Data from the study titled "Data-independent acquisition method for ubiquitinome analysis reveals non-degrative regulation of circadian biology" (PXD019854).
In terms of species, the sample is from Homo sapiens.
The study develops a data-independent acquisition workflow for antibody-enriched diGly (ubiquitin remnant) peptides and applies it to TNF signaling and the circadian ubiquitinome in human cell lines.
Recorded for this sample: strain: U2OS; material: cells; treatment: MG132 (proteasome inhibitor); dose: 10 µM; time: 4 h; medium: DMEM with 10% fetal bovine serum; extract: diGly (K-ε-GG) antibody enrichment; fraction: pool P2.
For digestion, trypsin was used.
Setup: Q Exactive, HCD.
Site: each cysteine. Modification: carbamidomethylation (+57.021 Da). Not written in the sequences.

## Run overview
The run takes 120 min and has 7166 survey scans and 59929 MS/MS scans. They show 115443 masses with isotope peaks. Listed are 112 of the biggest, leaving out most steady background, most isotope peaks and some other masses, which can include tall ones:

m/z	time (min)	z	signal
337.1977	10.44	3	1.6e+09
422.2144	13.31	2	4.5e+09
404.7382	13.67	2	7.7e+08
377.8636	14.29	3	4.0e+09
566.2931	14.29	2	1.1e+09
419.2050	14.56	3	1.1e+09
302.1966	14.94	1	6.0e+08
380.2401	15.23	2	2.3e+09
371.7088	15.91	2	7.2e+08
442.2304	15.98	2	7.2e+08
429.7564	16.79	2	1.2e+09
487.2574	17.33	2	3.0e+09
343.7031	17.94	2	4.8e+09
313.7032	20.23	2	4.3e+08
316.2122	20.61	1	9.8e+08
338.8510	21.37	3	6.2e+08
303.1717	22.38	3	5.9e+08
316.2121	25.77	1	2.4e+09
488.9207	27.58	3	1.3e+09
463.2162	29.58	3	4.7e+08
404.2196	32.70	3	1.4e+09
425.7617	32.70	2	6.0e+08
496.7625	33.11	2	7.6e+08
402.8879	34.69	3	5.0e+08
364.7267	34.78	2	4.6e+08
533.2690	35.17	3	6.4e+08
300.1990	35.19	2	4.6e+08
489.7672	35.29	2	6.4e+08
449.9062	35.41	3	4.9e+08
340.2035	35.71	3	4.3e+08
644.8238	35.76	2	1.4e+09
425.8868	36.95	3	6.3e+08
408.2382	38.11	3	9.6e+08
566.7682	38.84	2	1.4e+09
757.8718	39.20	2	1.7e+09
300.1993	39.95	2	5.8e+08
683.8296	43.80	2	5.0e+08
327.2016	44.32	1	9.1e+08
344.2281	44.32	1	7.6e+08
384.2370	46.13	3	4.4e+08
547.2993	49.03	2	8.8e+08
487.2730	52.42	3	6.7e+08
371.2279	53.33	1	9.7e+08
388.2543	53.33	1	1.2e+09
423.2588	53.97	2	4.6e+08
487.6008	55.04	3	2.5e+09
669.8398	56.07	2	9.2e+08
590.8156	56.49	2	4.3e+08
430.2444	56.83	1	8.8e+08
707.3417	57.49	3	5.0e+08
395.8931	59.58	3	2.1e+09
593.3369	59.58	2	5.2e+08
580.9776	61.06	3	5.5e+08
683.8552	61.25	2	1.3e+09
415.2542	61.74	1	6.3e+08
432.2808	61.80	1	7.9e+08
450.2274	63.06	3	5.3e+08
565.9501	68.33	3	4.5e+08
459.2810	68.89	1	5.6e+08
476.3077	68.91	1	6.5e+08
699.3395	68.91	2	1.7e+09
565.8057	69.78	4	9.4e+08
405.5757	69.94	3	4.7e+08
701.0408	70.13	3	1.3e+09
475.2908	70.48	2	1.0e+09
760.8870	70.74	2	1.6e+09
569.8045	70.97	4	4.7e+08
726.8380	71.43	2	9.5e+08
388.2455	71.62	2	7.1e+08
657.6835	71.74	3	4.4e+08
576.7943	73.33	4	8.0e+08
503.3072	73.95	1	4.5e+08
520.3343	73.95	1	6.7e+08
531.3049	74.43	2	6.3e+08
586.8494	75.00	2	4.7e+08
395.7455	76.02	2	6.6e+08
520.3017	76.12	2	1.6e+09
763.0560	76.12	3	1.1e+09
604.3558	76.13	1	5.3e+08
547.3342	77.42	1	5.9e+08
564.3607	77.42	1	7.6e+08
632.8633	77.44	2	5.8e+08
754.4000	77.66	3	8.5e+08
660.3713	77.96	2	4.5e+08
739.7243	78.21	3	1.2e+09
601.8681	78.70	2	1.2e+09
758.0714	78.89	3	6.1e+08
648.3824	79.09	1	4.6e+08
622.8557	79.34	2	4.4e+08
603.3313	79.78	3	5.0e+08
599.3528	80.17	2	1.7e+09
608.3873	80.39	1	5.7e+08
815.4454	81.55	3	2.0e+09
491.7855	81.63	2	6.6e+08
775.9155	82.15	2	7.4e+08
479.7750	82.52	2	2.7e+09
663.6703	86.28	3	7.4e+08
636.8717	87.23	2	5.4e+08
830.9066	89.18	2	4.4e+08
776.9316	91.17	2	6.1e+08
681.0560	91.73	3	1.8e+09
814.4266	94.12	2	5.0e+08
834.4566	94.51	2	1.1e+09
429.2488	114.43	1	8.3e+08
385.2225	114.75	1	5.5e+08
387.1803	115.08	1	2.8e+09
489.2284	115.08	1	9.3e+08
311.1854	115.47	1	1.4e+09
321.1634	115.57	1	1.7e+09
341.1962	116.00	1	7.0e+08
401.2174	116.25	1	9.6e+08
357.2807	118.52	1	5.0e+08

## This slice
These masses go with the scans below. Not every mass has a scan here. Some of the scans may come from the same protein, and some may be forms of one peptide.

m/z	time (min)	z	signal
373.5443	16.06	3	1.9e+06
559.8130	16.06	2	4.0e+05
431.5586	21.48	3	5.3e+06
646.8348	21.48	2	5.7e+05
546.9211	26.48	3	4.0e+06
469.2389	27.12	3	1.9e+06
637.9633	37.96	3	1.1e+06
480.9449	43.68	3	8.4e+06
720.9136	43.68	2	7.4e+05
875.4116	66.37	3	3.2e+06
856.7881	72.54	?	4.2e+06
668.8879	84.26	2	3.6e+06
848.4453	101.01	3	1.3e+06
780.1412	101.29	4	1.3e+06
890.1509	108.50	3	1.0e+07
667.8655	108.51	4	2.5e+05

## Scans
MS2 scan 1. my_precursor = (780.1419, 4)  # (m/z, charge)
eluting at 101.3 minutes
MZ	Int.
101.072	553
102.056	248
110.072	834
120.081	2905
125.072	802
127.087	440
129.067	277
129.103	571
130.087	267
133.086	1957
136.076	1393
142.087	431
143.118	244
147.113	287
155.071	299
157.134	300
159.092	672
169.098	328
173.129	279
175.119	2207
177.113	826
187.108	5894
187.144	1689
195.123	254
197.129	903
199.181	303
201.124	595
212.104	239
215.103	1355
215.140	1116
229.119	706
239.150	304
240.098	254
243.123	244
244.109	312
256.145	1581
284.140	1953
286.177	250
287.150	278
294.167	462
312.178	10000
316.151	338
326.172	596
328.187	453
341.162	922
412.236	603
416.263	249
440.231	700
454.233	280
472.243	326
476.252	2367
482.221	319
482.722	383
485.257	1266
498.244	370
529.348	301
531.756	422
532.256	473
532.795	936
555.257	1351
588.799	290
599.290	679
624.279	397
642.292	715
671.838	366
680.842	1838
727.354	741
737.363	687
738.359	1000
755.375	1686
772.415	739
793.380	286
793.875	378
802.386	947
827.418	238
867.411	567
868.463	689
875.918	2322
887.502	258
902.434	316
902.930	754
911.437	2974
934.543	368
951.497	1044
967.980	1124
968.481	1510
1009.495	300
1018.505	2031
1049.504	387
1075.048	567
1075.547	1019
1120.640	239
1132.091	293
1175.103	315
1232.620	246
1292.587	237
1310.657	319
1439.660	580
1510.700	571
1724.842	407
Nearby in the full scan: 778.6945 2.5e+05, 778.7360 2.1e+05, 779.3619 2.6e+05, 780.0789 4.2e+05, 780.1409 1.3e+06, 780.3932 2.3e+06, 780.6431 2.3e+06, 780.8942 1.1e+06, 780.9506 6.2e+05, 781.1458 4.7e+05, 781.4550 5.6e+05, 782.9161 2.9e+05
Fragment matches: y2 at 312.178, a2 at 187.108, y15++ at 911.437, imm F at 120.081, y14++ at 875.918, y1 at 175.119, y17++ at 1018.505, int(PW) at 284.140, y11++ at 680.842, int(IT-CO) at 187.144, int(PW-CO) at 256.145, y25+++ at 968.481, imm Y at 136.076, b2 at 215.103, b5 at 555.257, y16++ at 967.980, int(IT) at 215.140, y18++ 13C at 1075.547, y12++ at 738.359, y13++ at 802.386, int(PWG) at 341.162, int(VP) at 197.129, imm H at 110.072, y15-NH3++ at 902.930, y6 at 727.354, int(PWGVDS) at 642.292, int(VPWG) at 440.231, y5 at 599.290, imm W at 159.092, int(SL) at 201.124, y14-NH3++ at 867.411, y18++ at 1075.048, imm Q at 101.072, y2-H2O at 294.167, y13-NH3++ at 793.875, y11-H2O++ at 671.838, int(DSL) at 316.151, b23++ at 1310.657, y15-H2O++ at 902.434, y20++ at 1175.103, int(WG) at 244.109, y17-H2O++ at 1009.495, y13-H2O++ at 793.380, y11+++ at 454.233, int(SL-CO) at 173.129, int(TLA) at 286.177, y10 at 1232.620, y6+++ at 243.123
Match: DVPWGVDSLITLAFQDQRYSVQTADHR
Confidence: 0.99
Also possible: none found
Protein: Fascin (FSCN1, Q16658)

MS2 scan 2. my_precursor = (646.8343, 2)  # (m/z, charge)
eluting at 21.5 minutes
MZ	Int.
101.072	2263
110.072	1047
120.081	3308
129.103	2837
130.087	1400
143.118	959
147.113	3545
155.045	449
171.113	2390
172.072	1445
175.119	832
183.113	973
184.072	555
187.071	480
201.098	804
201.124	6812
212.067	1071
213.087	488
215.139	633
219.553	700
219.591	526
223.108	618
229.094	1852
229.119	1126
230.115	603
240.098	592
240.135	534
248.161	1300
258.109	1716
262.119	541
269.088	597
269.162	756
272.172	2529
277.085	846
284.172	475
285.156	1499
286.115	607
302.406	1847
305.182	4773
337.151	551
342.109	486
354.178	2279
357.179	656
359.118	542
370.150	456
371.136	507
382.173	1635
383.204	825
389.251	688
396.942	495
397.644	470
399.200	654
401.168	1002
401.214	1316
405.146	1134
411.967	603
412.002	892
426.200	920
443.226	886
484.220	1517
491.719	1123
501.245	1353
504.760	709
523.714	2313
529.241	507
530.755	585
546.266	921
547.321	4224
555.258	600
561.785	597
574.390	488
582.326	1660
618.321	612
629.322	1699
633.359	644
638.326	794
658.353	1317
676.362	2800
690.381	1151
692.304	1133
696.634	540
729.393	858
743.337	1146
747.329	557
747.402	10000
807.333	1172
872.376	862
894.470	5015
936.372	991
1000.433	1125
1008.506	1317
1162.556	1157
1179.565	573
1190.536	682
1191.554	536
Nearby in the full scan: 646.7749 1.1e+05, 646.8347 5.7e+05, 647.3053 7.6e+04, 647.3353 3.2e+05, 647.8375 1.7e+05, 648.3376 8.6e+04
Fragment matches: y6 at 747.402, y7 at 894.470, y3 at 305.182, y4 at 547.321, y1 at 147.113, imm F at 120.081, y1-H2O at 129.103, y5 at 676.362, b2 at 171.113, int(NN) at 229.094, b4-NH3 at 382.173, b3 at 285.156, int(GN) at 172.072, y1-NH3 at 130.087, y5-H2O at 658.353, y8 at 1008.506, int(K[GG]GT) at 401.214, y2 at 248.161, y10-NH3 at 1162.556, a2 at 143.118, b5 at 546.266, int(AEK[GG]) at 443.226, y6-H2O at 729.393, int(K[GG]GT-H2O) at 383.204, int(NN-CO) at 201.098, prec-NH3++ at 638.326, y8++ at 504.760, b4 at 399.200, int(GNN) at 286.115, y9++ at 561.785, y10 at 1179.565, int(NF) at 262.119, b5-NH3 at 529.241
Match: LGNNFAEK[GG]GTK
Confidence: 0.99
Also possible: none found
Protein: Neuronal vesicle trafficking-associated protein 1 (NSG1, P42857)

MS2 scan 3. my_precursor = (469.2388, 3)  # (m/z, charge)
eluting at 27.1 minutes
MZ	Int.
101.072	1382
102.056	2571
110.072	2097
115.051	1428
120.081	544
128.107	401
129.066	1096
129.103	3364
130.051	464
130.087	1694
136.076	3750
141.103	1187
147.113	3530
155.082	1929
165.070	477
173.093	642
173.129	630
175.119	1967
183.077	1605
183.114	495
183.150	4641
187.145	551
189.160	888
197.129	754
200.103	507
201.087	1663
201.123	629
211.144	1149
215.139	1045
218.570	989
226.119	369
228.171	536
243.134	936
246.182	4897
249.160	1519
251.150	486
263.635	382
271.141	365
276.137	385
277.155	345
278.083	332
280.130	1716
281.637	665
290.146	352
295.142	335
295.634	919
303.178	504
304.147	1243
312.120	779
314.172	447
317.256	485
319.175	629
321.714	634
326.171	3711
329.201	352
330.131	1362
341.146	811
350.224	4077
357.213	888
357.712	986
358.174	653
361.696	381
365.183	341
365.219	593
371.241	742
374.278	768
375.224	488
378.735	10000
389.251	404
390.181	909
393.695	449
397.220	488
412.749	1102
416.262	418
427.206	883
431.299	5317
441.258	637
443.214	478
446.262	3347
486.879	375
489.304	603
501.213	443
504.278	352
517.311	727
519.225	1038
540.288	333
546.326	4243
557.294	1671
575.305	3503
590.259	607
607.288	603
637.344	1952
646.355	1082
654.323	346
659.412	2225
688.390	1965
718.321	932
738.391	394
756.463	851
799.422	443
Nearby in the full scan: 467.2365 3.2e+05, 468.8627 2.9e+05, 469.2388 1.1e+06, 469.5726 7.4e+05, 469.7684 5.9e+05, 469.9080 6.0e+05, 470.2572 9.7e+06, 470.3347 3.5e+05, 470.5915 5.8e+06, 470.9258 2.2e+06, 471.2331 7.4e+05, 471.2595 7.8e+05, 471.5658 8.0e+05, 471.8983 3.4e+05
Fragment matches: y2 at 246.182, y1 at 147.113, y5 at 575.305, y1-H2O at 129.103, y4 at 446.262, imm E at 102.056, y6 at 688.390, y1-NH3 at 130.087, y5-H2O at 557.294, imm Q at 101.072, int(EAE) at 330.131, b3 at 519.225, b5 at 718.321, b4++ at 295.634, b2 at 390.181, y3-H2O at 357.213, int(EAE-H2O) at 312.120, b4 at 590.259, y2-H2O at 228.171, y3 at 375.224, int(LEAE) at 443.214, int(LEA) at 314.172, b3-H2O at 501.213, y7-NH3 at 799.422, b5-CH4SO at 654.323
Match: M[Oxidation]K[GG]EAQLEAEVK
Confidence: 0.99
Also possible: none found
Protein: Golgi-associated PDZ and coiled-coil motif-containing protein (GOPC, Q9HD26)

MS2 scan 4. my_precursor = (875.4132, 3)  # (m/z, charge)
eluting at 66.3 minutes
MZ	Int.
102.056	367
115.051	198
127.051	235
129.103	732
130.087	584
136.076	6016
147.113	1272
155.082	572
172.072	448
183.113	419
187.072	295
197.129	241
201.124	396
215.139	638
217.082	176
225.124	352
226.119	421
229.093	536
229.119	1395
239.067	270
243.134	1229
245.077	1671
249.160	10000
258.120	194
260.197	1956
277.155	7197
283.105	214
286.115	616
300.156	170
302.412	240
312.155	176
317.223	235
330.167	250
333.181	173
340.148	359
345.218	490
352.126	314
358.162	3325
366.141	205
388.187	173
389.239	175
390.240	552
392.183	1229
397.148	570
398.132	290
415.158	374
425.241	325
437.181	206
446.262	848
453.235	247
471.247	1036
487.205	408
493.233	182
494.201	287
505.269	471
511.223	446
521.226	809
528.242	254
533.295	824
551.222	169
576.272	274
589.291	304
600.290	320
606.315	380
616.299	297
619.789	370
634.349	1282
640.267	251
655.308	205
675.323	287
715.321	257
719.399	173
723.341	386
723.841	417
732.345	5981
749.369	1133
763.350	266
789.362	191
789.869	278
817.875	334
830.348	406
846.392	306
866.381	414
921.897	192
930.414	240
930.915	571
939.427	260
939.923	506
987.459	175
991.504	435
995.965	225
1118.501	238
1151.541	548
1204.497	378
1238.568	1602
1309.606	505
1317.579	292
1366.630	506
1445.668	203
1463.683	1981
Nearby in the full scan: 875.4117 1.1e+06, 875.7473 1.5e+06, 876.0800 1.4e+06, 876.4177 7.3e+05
Fragment matches: a2 at 249.160, b2 at 277.155, imm Y at 136.076, y13++ at 732.345, int(LDE) at 358.162, y13 at 1463.683, y2 at 260.197, int(DE) at 245.077, y10 at 1238.568, int(LD) at 229.119, y6 at 634.349, y1 at 147.113, int(YLD) at 392.183, int(EL) at 243.134, y7 at 749.369, int(LDEL) at 471.247, y4 at 446.262, y5 at 533.295, int(YLDE) at 521.226, y1-H2O at 129.103, int(EL-CO) at 215.139, int(GGGN) at 286.115, y1-NH3 at 130.087, int(PG) at 155.082, y18-NH3++ at 930.915, b3 at 390.240, y9 at 1151.541, int(GGN) at 229.093, y18++ 13C at 939.923, y12 at 1366.630, y11 at 1309.606, b4 at 505.269, int(GN) at 172.072, y8 at 991.504, int(PGA) at 226.119, y13-H2O++ 13C at 723.841, y17-NH3++ at 866.381, int(DELE) at 487.205, int(LD-CO) at 201.124, y13-H2O++ at 723.341, y10++ at 619.789, imm E at 102.056, int(EL-H2O) at 225.124, y15++ at 817.875, y16++ at 846.392, b5-H2O at 616.299, int(EG) at 187.072, y14++ 13C at 789.869, y9++ at 576.272, y18++ at 939.427, int(PGASCK[GG]) at 715.321, y18-H2O++ at 930.414, b21++ at 1118.501, y19++ at 995.965, y11++ at 655.308, y13-H2O at 1445.668, int(GG) at 115.051, y14++ at 789.362, int(DT) at 217.082, y19-NH3++ at 987.459, y3 at 389.239, int(LEG) at 300.156
Match: LYLDELEGGGNPGASCK[GG]DTSGEIK
Confidence: 0.99
Also possible: none found
Protein: Golgi-associated PDZ and coiled-coil motif-containing protein (GOPC, Q9HD26)

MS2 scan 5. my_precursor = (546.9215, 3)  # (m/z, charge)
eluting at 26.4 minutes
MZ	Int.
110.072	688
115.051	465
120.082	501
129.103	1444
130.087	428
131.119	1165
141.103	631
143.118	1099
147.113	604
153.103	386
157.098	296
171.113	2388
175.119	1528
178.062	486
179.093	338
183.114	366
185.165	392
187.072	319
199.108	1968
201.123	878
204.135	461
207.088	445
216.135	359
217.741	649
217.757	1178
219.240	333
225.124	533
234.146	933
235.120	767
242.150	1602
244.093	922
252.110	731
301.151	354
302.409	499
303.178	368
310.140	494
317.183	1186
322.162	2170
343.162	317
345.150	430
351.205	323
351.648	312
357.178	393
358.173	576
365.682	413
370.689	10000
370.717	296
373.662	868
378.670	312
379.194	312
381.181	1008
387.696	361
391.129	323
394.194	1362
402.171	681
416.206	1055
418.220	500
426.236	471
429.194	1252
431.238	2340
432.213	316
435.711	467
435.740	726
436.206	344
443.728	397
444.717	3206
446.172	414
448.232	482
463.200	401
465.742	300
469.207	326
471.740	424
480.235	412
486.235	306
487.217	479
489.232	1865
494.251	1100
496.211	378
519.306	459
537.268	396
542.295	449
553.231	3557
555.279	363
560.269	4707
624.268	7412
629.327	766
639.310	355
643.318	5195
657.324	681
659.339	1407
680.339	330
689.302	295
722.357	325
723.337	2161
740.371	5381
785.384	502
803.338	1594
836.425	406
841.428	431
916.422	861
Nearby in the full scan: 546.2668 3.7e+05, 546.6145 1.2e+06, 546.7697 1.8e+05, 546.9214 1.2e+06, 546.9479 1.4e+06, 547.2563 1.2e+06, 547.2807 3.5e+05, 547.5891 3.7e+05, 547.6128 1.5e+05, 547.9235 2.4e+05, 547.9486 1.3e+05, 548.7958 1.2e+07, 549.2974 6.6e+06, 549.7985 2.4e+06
Fragment matches: y6 at 624.268, y6-CH4SO at 560.269, y5 at 553.231, a2 at 171.113, y7 at 723.337, b2 at 199.108, y5-CH4SO at 489.232, b6 at 803.338, y1-H2O at 129.103, y7-CH4SO at 659.339, y3-CH4SO at 317.183, y3 at 381.181, y2 at 234.146, int(AGD) at 244.093, b7 at 916.422, b6++ at 402.171, y1 at 147.113, y1-NH3 at 130.087, b4 at 446.172, y8 at 836.425, y4 at 496.211, y2-H2O at 216.135, int(AGDM[Oxidation]) at 391.129, int(VAGD) at 343.162, y4-CH4SO at 432.213
Match: TPSCK[GG]DIVAGDM[Oxidation]SK
Confidence: 0.99
Also possible: none found
Protein: Lymphocyte-specific protein 1 (LSP1, P33241)

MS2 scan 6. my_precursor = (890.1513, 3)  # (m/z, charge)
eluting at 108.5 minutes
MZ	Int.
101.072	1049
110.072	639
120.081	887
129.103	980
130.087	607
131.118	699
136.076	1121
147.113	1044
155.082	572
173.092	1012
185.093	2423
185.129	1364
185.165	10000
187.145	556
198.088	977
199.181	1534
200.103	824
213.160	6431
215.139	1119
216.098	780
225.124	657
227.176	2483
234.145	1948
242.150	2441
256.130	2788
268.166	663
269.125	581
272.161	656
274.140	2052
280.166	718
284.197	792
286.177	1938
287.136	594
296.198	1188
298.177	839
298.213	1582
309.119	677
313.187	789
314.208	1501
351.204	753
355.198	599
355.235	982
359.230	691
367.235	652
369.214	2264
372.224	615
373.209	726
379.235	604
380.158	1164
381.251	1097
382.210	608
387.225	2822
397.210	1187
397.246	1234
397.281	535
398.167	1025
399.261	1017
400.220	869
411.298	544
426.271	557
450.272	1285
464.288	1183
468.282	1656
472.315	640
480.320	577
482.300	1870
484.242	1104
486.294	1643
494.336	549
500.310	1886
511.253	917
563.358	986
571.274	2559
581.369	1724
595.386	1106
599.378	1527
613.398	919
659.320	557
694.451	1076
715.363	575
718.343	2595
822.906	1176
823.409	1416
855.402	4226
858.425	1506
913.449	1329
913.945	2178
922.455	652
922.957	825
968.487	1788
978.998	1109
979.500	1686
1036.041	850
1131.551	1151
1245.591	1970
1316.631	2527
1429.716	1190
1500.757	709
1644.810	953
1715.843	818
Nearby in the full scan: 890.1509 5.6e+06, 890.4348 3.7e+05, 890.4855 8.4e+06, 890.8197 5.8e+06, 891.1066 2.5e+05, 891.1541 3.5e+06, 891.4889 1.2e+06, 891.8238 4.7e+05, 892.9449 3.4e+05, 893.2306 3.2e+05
Fragment matches: a2 at 185.165, b2 at 213.160, y7 at 855.402, int(LTTA) at 387.225, int(TTA-H2O) at 256.130, y6 at 718.343, y5 at 571.274, y11 at 1316.631, int(LL) at 227.176, int(LQ) at 242.150, y17-NH3++ at 913.945, int(TTA) at 274.140, y10 at 1245.591, y2 at 234.145, int(TAL) at 286.177, y8 at 968.487, b6-H2O at 581.369, y18++ 13C at 979.500, b5-H2O at 468.282, b5 at 486.294, int(ALL) at 298.213, int(LL-CO) at 199.181, b6 at 599.378, y16++ at 858.425, b3 at 314.208, y15++ 13C at 823.409, int(AL) at 185.129, y17-H2O++ at 913.449, b4-H2O at 397.246, y12 at 1429.716, b3-H2O at 296.198, y3 at 397.210, y15++ at 822.906, y9 at 1131.551, imm Y at 136.076, int(LT) at 215.139, y18++ at 978.998, y4 at 484.242, b7-H2O at 694.451, imm Q at 101.072, y1 at 147.113, int(TALL) at 399.261, int(TA) at 173.092, int(LLQ) at 355.235, y1-H2O at 129.103, int(AGS-H2O) at 198.088, y15 at 1644.810, imm F at 120.081, y17++ 13C at 922.957, int(QA) at 200.103, y16 at 1715.843, int(LQA) at 313.187, int(AGS) at 216.098, y13 at 1500.757, int(TAL-H2O) at 268.166, int(SAL) at 272.161, y17++ at 922.455, imm H at 110.072, y1-NH3 at 130.087, int(AGSA) at 287.136, y12++ at 715.363, int(TA-H2O) at 155.082, int(LLQA) at 426.271, int(LT-CO) at 187.145, int(ALLL) at 411.298
Match: VLTTALLLQAGSALANYIHFSSYSK
Confidence: 0.99
Also possible: none found
Protein: Integral membrane protein GPR180 (GPR180, Q86V85)

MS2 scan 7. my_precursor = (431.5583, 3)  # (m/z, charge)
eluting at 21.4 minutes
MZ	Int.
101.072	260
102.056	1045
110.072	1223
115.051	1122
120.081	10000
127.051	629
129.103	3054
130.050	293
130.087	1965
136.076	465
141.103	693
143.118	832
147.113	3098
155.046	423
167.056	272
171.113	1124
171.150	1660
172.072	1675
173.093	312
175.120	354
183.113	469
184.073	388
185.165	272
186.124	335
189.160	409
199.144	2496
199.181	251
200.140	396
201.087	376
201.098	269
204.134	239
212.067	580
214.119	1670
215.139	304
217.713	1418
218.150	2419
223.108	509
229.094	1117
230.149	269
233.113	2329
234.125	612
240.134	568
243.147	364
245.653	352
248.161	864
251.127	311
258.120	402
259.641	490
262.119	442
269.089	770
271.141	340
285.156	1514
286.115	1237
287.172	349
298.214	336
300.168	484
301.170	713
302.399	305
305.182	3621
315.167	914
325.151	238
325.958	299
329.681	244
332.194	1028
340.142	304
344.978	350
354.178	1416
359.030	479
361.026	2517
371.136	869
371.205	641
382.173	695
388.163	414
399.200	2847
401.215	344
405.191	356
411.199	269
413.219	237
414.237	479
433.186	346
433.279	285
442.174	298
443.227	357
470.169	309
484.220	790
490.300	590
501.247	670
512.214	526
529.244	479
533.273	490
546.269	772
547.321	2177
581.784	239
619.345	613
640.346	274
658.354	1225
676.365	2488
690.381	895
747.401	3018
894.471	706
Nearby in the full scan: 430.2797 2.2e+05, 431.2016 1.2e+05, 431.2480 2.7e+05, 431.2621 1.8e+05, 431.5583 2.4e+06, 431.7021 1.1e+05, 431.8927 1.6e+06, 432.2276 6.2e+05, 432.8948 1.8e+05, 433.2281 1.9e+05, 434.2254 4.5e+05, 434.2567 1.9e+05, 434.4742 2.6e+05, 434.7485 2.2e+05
Same neutral mass as scan 2, in a different charge state and at about the same time. Recurring here: scan 2's b5, y1, y2, y3, y4, y5, y6 and y7.
Fragment matches: imm F at 120.081, y3 at 305.182, y1 at 147.113, y1-H2O at 129.103, y6 at 747.401, b4 at 399.200, y5 at 676.365, y4 at 547.321, y1-NH3 at 130.087, int(GN) at 172.072, b3 at 285.156, int(GNN) at 286.115, y5-H2O at 658.354, b2 at 171.113, int(NN) at 229.094, imm E at 102.056, y2 at 248.161, a2 at 143.118, b5 at 546.269, y7 at 894.471, b4-NH3 at 382.173, a4 at 371.205, int(NF-CO) at 234.125, int(K[GG]G) at 300.168, b5-NH3 at 529.244, int(NF) at 262.119, int(AE) at 201.087, int(AEK[GG]) at 443.227, y3-H2O at 287.172, int(GNNF) at 433.186, int(K[GG]GT) at 401.215, int(AE-CO) at 173.093, int(NN-CO) at 201.098, y2-H2O at 230.149, y5-H2O++ at 329.681, y10-NH3++ at 581.784
Match: LGNNFAEK[GG]GTK
Confidence: 0.99
Also possible: none found
Protein: Neuronal vesicle trafficking-associated protein 1 (NSG1, P42857)

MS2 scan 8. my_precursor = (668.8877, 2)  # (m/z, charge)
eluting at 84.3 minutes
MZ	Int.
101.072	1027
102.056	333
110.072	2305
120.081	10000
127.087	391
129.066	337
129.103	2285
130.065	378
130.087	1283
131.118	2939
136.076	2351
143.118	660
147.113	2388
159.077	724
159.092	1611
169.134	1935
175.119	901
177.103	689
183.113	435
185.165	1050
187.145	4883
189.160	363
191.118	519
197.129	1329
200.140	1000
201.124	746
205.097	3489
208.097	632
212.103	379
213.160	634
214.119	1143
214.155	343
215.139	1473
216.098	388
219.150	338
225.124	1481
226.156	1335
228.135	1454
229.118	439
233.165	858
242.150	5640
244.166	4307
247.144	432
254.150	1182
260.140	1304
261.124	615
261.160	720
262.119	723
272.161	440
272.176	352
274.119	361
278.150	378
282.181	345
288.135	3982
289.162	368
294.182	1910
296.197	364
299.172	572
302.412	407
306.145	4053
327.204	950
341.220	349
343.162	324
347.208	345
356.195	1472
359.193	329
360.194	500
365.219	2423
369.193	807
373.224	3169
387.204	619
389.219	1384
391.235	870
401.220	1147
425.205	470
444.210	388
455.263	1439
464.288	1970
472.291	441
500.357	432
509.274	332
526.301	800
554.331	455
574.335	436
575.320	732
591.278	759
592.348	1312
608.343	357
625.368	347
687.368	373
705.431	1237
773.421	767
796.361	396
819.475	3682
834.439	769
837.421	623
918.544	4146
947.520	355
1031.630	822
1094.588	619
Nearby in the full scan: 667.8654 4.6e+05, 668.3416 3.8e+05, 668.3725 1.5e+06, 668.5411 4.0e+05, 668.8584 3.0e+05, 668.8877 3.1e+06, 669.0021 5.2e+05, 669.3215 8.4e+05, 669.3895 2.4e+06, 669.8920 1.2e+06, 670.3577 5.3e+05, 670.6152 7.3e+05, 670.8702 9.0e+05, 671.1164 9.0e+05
Fragment matches: imm F at 120.081, y8 at 918.544, b3 at 306.145, b3-H2O at 288.135, y7 at 819.475, b2 at 205.097, y3 at 365.219, y1 at 147.113, y1-H2O at 129.103, y4 at 464.288, y2 at 294.182, int(NIQ) at 356.195, int(VNIQ) at 455.263, y5 at 592.348, y1-NH3 at 130.087, y6 at 705.431, int(GTI-H2O) at 254.150, b4-H2O at 401.220, imm Q at 101.072, int(IVN) at 327.204, y9 at 1031.630, y5-NH3 at 575.320, a2 at 177.103, int(QVA) at 299.172, int(GTI) at 272.161, a3 at 278.150, int(IQV) at 341.220, y3-H2O at 347.208
Match: FGTIVNIQVAFK
Confidence: 0.99
Also possible: none found
Protein: RNA-binding protein 27 (RBM27, Q9P2N5)
Further peaks fit a co-eluting peptide: LQFIFTNIDPK, 2+, precursor 668.37. Ions: b2 at 242.150, y2 at 244.166, y3 at 359.193, b3 at 389.219, y6 at 687.368, y7 at 834.439, y8 at 947.520, y9 at 1094.588

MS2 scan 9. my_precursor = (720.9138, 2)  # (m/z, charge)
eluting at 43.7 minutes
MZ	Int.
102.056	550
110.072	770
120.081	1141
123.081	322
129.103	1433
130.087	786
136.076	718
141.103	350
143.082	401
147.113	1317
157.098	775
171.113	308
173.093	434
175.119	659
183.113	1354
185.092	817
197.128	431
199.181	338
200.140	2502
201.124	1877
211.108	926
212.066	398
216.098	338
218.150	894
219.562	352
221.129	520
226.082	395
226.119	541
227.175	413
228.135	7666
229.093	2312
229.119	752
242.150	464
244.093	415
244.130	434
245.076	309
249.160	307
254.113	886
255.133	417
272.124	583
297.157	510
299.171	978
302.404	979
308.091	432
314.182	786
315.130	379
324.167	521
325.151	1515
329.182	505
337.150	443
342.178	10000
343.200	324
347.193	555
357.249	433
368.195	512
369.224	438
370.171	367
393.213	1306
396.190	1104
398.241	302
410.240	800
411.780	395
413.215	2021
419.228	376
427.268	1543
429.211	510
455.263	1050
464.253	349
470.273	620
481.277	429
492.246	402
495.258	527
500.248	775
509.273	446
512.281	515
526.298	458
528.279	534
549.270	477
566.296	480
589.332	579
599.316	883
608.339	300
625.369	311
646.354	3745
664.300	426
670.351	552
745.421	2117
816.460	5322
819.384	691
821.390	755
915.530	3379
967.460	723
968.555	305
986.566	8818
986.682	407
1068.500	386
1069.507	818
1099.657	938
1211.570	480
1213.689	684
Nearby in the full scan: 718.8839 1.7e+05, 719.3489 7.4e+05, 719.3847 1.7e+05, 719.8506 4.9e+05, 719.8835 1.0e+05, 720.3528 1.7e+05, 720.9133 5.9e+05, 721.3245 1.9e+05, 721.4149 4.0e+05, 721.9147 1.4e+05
Fragment matches: b3 at 342.178, y9 at 986.566, b2 at 228.135, y7 at 816.460, y5 at 646.354, y8 at 915.530, a2 at 200.140, int(NN) at 229.093, y6 at 745.421, int(NNIA) at 413.215, y2-NH3 at 201.124, a4 at 427.268, b3-NH3 at 325.151, y1-H2O at 129.103, y1 at 147.113, b4 at 455.263, int(NIA) at 299.171, y10 at 1099.657, b2-NH3 at 211.108, y2 at 218.150, y1-NH3 at 130.087, a3 at 314.182, int(VG) at 157.098, int(GK[GG]EA) at 500.248, y11 at 1213.689, int(AVGK[GG]) at 470.273, y4 at 589.332, y3 at 347.193, imm E at 102.056, int(VGK[GG]E) at 528.279, b3-H2O at 324.167, int(GK[GG]E) at 429.211, y3-H2O at 329.182, int(AVA) at 242.150, b5 at 526.298, b5-NH3 at 509.273, b6 at 625.369, int(AV) at 171.113, y9-H2O at 968.555, int(NIAV) at 398.241, b6-NH3 at 608.339
Match: INNIAVAVGK[GG]EAK
Confidence: 0.99
Also possible: none found
Protein: Integral membrane protein GPR180 (GPR180, Q86V85)

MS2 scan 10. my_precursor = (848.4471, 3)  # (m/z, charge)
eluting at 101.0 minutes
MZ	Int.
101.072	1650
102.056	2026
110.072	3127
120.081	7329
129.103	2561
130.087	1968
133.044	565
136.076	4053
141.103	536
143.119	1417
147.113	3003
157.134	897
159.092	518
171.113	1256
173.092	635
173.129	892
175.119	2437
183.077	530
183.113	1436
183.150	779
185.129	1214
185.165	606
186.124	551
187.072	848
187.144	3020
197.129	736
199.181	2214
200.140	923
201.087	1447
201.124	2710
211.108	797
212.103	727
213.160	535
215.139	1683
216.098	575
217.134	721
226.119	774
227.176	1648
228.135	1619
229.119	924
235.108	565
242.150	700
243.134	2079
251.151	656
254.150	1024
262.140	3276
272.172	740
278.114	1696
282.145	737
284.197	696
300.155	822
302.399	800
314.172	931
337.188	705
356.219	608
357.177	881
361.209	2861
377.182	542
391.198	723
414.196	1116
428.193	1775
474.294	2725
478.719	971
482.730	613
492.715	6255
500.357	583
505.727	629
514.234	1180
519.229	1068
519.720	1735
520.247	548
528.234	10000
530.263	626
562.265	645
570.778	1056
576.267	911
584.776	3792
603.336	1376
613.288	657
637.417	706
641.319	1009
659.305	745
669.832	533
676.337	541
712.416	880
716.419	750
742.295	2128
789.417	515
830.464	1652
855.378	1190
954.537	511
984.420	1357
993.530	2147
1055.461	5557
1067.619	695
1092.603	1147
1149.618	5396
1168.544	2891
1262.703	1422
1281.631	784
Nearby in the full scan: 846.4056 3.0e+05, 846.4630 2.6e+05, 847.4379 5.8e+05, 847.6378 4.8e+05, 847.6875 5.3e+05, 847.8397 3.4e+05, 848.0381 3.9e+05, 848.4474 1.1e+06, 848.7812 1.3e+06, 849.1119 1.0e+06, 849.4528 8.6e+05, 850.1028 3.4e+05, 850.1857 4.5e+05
Fragment matches: b10++ at 528.234, b9++ at 492.715, b10 at 1055.461, y10 at 1149.618, imm Y at 136.076, b11++ at 584.776, y2 at 262.140, imm H at 110.072, y1 at 147.113, b11 at 1168.544, y3 at 361.209, y4 at 474.294, y1-H2O at 129.103, int(LL-CO) at 199.181, y8 at 993.530, b7 at 742.295, int(IE) at 243.134, imm E at 102.056, y1-NH3 at 130.087, b8++ at 428.193, b10-NH3++ at 519.720, int(YN) at 278.114, int(IE-CO) at 215.139, y7 at 830.464, int(LL) at 227.176, int(NL) at 228.135, int(EA) at 201.087, y11 at 1262.703, int(LG-CO) at 143.119, y5 at 603.336, b9 at 984.420, int(LG) at 171.113, int(AL) at 185.129, b8 at 855.378, y9 at 1092.603, b10-H2O++ at 519.229, b12++ at 641.319, int(IEA) at 314.172, int(NL-CO) at 200.140, b11-NH3++ at 576.267, int(AL-CO) at 157.134, int(NLE) at 357.177, b12 at 1281.631, y6 at 716.419, int(YNL) at 391.198, int(LLG) at 284.197, int(EA-CO) at 173.092, int(LEI) at 356.219, int(IV-CO) at 185.165, imm C(cam) at 133.044, a2 at 186.124, int(VYN) at 377.182, int(IV) at 213.160, int(EA-H2O) at 183.077
Match: NVHSSGCIEALLLGVYNLEIVDK
Confidence: 0.99
Also possible: none found
Protein: Hyccin (HYCC1, Q9BYI3)

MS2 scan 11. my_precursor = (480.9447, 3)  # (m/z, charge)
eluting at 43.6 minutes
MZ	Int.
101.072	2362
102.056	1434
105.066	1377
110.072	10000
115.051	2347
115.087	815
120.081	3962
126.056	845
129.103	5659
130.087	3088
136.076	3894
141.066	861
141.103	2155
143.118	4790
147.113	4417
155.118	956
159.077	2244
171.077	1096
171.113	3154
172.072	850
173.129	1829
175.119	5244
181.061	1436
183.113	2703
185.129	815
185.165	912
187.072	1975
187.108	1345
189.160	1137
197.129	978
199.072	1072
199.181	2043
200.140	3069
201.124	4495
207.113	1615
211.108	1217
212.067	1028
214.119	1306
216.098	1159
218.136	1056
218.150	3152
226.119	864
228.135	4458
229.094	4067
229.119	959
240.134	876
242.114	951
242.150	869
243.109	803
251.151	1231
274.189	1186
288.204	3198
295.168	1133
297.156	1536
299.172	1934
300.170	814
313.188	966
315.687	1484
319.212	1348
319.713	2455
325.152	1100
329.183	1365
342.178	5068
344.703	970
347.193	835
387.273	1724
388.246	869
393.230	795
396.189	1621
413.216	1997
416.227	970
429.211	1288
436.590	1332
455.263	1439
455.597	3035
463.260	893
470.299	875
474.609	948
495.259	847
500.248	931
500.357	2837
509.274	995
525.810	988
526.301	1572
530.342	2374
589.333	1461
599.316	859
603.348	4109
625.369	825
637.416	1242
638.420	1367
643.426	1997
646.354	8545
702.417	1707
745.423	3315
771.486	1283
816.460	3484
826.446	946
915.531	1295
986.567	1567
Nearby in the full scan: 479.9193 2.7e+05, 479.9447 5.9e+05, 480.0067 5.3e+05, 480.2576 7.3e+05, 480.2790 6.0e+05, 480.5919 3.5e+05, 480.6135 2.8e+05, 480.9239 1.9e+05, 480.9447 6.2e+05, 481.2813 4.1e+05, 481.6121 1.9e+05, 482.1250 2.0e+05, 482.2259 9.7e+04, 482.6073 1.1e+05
The same neutral mass as scan 9, in a different charge state and at about the same time. Shared peaks include scan 9's y2, y3, y4, y5, y6, y7, y8 and y9.
Fragment matches: y5 at 646.354, y1-H2O at 129.103, b3 at 342.178, y2-NH3 at 201.124, b2 at 228.135, y1 at 147.113, y7 at 816.460, y6 at 745.423, y2 at 218.150, y1-NH3 at 130.087, a2 at 200.140, int(NNIA) at 413.216, int(NIA) at 299.172, b5 at 526.301, y9 at 986.567, y4 at 589.333, b4 at 455.263, imm E at 102.056, y3-H2O at 329.183, y8 at 915.531, int(GK[GG]E) at 429.211, b2-NH3 at 211.108, y4++ at 295.168, b3-NH3 at 325.152, b5-NH3 at 509.274, int(GK[GG]EA) at 500.248, int(AVA) at 242.150, y3 at 347.193, b6 at 625.369
Match: INNIAVAVGK[GG]EAK
Confidence: 0.99
Also possible: none found
Protein: Integral membrane protein GPR180 (GPR180, Q86V85)

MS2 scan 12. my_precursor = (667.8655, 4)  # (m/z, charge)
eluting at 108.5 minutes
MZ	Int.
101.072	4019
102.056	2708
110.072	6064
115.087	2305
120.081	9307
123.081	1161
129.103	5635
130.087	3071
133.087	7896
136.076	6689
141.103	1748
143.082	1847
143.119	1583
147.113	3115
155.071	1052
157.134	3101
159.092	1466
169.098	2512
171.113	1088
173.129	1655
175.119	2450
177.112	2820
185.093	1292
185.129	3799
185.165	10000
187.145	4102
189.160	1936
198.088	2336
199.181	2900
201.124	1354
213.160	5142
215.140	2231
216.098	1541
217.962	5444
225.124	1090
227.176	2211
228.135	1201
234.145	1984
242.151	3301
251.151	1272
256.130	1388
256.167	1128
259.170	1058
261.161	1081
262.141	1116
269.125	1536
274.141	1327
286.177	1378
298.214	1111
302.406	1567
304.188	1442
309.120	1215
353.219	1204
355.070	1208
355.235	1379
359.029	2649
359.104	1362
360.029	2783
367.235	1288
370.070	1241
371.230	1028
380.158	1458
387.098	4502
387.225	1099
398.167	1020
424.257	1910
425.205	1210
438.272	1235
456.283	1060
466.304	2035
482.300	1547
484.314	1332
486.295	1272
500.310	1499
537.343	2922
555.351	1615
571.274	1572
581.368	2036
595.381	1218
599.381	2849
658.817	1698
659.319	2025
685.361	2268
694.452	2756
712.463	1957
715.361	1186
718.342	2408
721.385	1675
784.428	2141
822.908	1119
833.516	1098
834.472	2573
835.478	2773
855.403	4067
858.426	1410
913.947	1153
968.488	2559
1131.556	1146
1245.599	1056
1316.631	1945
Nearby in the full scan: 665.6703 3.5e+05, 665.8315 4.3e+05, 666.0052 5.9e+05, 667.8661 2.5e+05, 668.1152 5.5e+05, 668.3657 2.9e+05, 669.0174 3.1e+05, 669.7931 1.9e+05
Same neutral mass as scan 6, in a different charge state and at about the same time. The peaks in common include scan 6's y7, y8, y9, y10, y11, y12++, y15++ and y16++.
Fragment matches: a2 at 185.165, imm F at 120.081, imm Y at 136.076, imm H at 110.072, y1-H2O at 129.103, b2 at 213.160, y7 at 855.403, imm Q at 101.072, y1 at 147.113, y1-NH3 at 130.087, b6 at 599.381, b7-H2O at 694.452, y8 at 968.488, y6 at 718.342, int(AGS-H2O) at 198.088, b6-H2O at 581.368, y11++ 13C at 659.319, y2 at 234.145, b7 at 712.463, y11 at 1316.631, y11++ at 658.817, y5 at 571.274, int(AGS) at 216.098, y16++ at 858.426, int(TTA-H2O) at 256.130, int(LLQ) at 355.235, int(TAL) at 286.177, int(TTA) at 274.141, b5 at 486.295, y12++ at 715.361, y17-NH3++ at 913.947, y9 at 1131.556, int(ALA) at 256.167, y15++ at 822.908, int(ALL) at 298.214, int(LTTA) at 387.225, y10 at 1245.599
Match: VLTTALLLQAGSALANYIHFSSYSK
Confidence: 0.99
Also possible: none found
Protein: Integral membrane protein GPR180 (GPR180, Q86V85)

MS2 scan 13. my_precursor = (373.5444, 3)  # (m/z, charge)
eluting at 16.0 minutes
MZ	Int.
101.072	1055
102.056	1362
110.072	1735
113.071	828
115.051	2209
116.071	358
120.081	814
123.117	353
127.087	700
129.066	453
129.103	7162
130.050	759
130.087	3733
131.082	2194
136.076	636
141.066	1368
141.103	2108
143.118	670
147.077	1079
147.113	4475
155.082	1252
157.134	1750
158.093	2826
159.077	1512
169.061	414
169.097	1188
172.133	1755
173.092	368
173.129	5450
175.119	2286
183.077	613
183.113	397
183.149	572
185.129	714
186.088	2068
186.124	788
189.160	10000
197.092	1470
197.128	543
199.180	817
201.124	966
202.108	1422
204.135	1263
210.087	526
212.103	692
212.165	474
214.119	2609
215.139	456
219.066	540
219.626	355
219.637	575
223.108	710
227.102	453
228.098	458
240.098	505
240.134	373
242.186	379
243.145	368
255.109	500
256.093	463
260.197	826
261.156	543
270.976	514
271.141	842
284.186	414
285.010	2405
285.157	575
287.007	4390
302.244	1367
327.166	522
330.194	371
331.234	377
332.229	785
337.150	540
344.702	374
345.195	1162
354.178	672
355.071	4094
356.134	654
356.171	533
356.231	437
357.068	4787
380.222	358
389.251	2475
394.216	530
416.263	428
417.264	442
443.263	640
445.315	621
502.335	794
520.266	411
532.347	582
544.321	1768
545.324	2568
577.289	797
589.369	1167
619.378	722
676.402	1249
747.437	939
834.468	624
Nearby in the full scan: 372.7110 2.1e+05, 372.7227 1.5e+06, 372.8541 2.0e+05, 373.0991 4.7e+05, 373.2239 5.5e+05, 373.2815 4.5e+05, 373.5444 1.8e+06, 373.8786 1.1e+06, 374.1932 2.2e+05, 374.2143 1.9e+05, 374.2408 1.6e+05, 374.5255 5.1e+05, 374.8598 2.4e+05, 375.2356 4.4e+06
Fragment matches: y1-H2O at 129.103, y1 at 147.113, y1-NH3 at 130.087, b2 at 214.119, y2 at 389.251, b2-NH3 at 197.092, y5 at 676.402, y4 at 589.369, y6 at 747.437, y3 at 502.335, a2 at 186.124, b4-H2O at 354.178, y7 at 834.468, b3 at 285.157, y5-NH3++ at 330.194
Match: VNASASSLK[GG]K
Confidence: 0.99
Also possible: none found
Protein: Fascin (FSCN1, Q16658)

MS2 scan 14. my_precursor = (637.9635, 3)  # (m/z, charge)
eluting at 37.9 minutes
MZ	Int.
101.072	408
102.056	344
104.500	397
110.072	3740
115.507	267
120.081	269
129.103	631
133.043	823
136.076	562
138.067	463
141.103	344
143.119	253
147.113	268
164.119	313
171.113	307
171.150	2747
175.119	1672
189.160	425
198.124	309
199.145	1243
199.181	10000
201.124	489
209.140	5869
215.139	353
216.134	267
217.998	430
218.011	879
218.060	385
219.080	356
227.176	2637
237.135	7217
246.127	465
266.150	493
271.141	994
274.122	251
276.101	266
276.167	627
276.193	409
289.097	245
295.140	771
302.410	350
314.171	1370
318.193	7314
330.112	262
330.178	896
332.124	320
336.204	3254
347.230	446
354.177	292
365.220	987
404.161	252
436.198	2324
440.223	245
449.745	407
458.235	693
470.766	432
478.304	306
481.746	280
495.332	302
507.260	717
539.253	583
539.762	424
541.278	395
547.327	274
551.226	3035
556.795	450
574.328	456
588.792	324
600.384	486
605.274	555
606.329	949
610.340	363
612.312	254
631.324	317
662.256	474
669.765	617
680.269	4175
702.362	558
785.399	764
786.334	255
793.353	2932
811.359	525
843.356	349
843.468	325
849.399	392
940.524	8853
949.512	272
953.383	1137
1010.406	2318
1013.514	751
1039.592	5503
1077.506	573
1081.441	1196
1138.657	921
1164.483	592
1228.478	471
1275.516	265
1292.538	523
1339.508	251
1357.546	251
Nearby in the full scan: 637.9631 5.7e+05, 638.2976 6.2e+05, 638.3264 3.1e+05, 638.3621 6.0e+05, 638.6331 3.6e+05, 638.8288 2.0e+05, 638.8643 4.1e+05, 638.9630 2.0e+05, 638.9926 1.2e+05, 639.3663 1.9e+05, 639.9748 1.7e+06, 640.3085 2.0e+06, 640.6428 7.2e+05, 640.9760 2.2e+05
Fragment matches: a2 at 199.181, y5 at 680.269, y4 at 551.226, y6 at 793.353, b2 at 227.176, y3 at 436.198, y8 at 1010.406, y1 at 175.119, y9 at 1081.441, y7 at 953.383, imm C(cam) at 133.043, int(SK[GG]Q) at 458.235, y2 at 276.167, y11-H2O++ at 669.765, y10-CH4SO at 1164.483, int(SK[GG]QM[Oxidation]) at 605.274, y13-CH4SO++ at 811.359, y11-CH4SO at 1292.538, y5-H2O at 662.256, y10 at 1228.478, imm Q at 101.072, y13++ at 843.356, imm E at 102.056, y5-NH3++ at 332.124, int(M[Oxidation]AG) at 276.101, int(QM[Oxidation]AG) at 404.161, y11-NH3 at 1339.508, int(SK[GG]Q-H2O) at 440.223, int(AGC) at 289.097
Match: LLSK[GG]QM[Oxidation]AGCLEDCTR
Confidence: 0.99
Also possible: none found
Protein: DNA-directed RNA polymerase, mitochondrial (POLRMT, O00411)
Further peaks fit a co-eluting peptide: HVVPNEVVVQR, 2+, precursor 638.36. Ions: b2 at 237.135, b3 at 336.204, y5 at 600.384, y7 at 843.468, y8 at 940.524, y9 at 1039.592, y10 at 1138.657

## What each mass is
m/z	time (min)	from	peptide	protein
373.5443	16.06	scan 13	VNASASSLK[GG]K	FSCN1
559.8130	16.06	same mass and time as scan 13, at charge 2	VNASASSLK[GG]K	FSCN1
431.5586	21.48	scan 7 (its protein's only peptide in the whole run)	LGNNFAEK[GG]GTK	NSG1 (rests on one peptide)
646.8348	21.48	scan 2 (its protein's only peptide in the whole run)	LGNNFAEK[GG]GTK	NSG1 (rests on one peptide)
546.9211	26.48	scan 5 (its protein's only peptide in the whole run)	TPSCK[GG]DIVAGDM[Oxidation]SK	LSP1 (rests on one peptide)
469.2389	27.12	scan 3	M[Oxidation]K[GG]EAQLEAEVK	GOPC
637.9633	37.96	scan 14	LLSK[GG]QM[Oxidation]AGCLEDCTR	POLRMT
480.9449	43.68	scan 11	INNIAVAVGK[GG]EAK	GPR180
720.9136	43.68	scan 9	INNIAVAVGK[GG]EAK	GPR180
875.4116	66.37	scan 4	LYLDELEGGGNPGASCK[GG]DTSGEIK	GOPC
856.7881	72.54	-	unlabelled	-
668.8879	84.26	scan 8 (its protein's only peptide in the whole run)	FGTIVNIQVAFK	RBM27 (rests on one peptide)
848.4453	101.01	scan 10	NVHSSGCIEALLLGVYNLEIVDK	HYCC1
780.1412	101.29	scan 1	DVPWGVDSLITLAFQDQRYSVQTADHR	FSCN1
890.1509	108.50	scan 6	VLTTALLLQAGSALANYIHFSSYSK	GPR180
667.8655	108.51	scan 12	VLTTALLLQAGSALANYIHFSSYSK	GPR180

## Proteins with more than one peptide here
- Scans 1 and 13: 2 peptides of Fascin (FSCN1, Q16658). These scans cover residues 33-42 and 168-194 of its 493 residues.
- Scans 3 and 4: 2 peptides of Golgi-associated PDZ and coiled-coil motif-containing protein (GOPC, Q9HD26). These scans cover residues 170-180 and 393-416 of its 462 residues.
- Scans 6, 9, 11 and 12: 2 peptides of Integral membrane protein GPR180 (GPR180, Q86V85). These scans cover residues 58-70 and 208-232 of its 440 residues.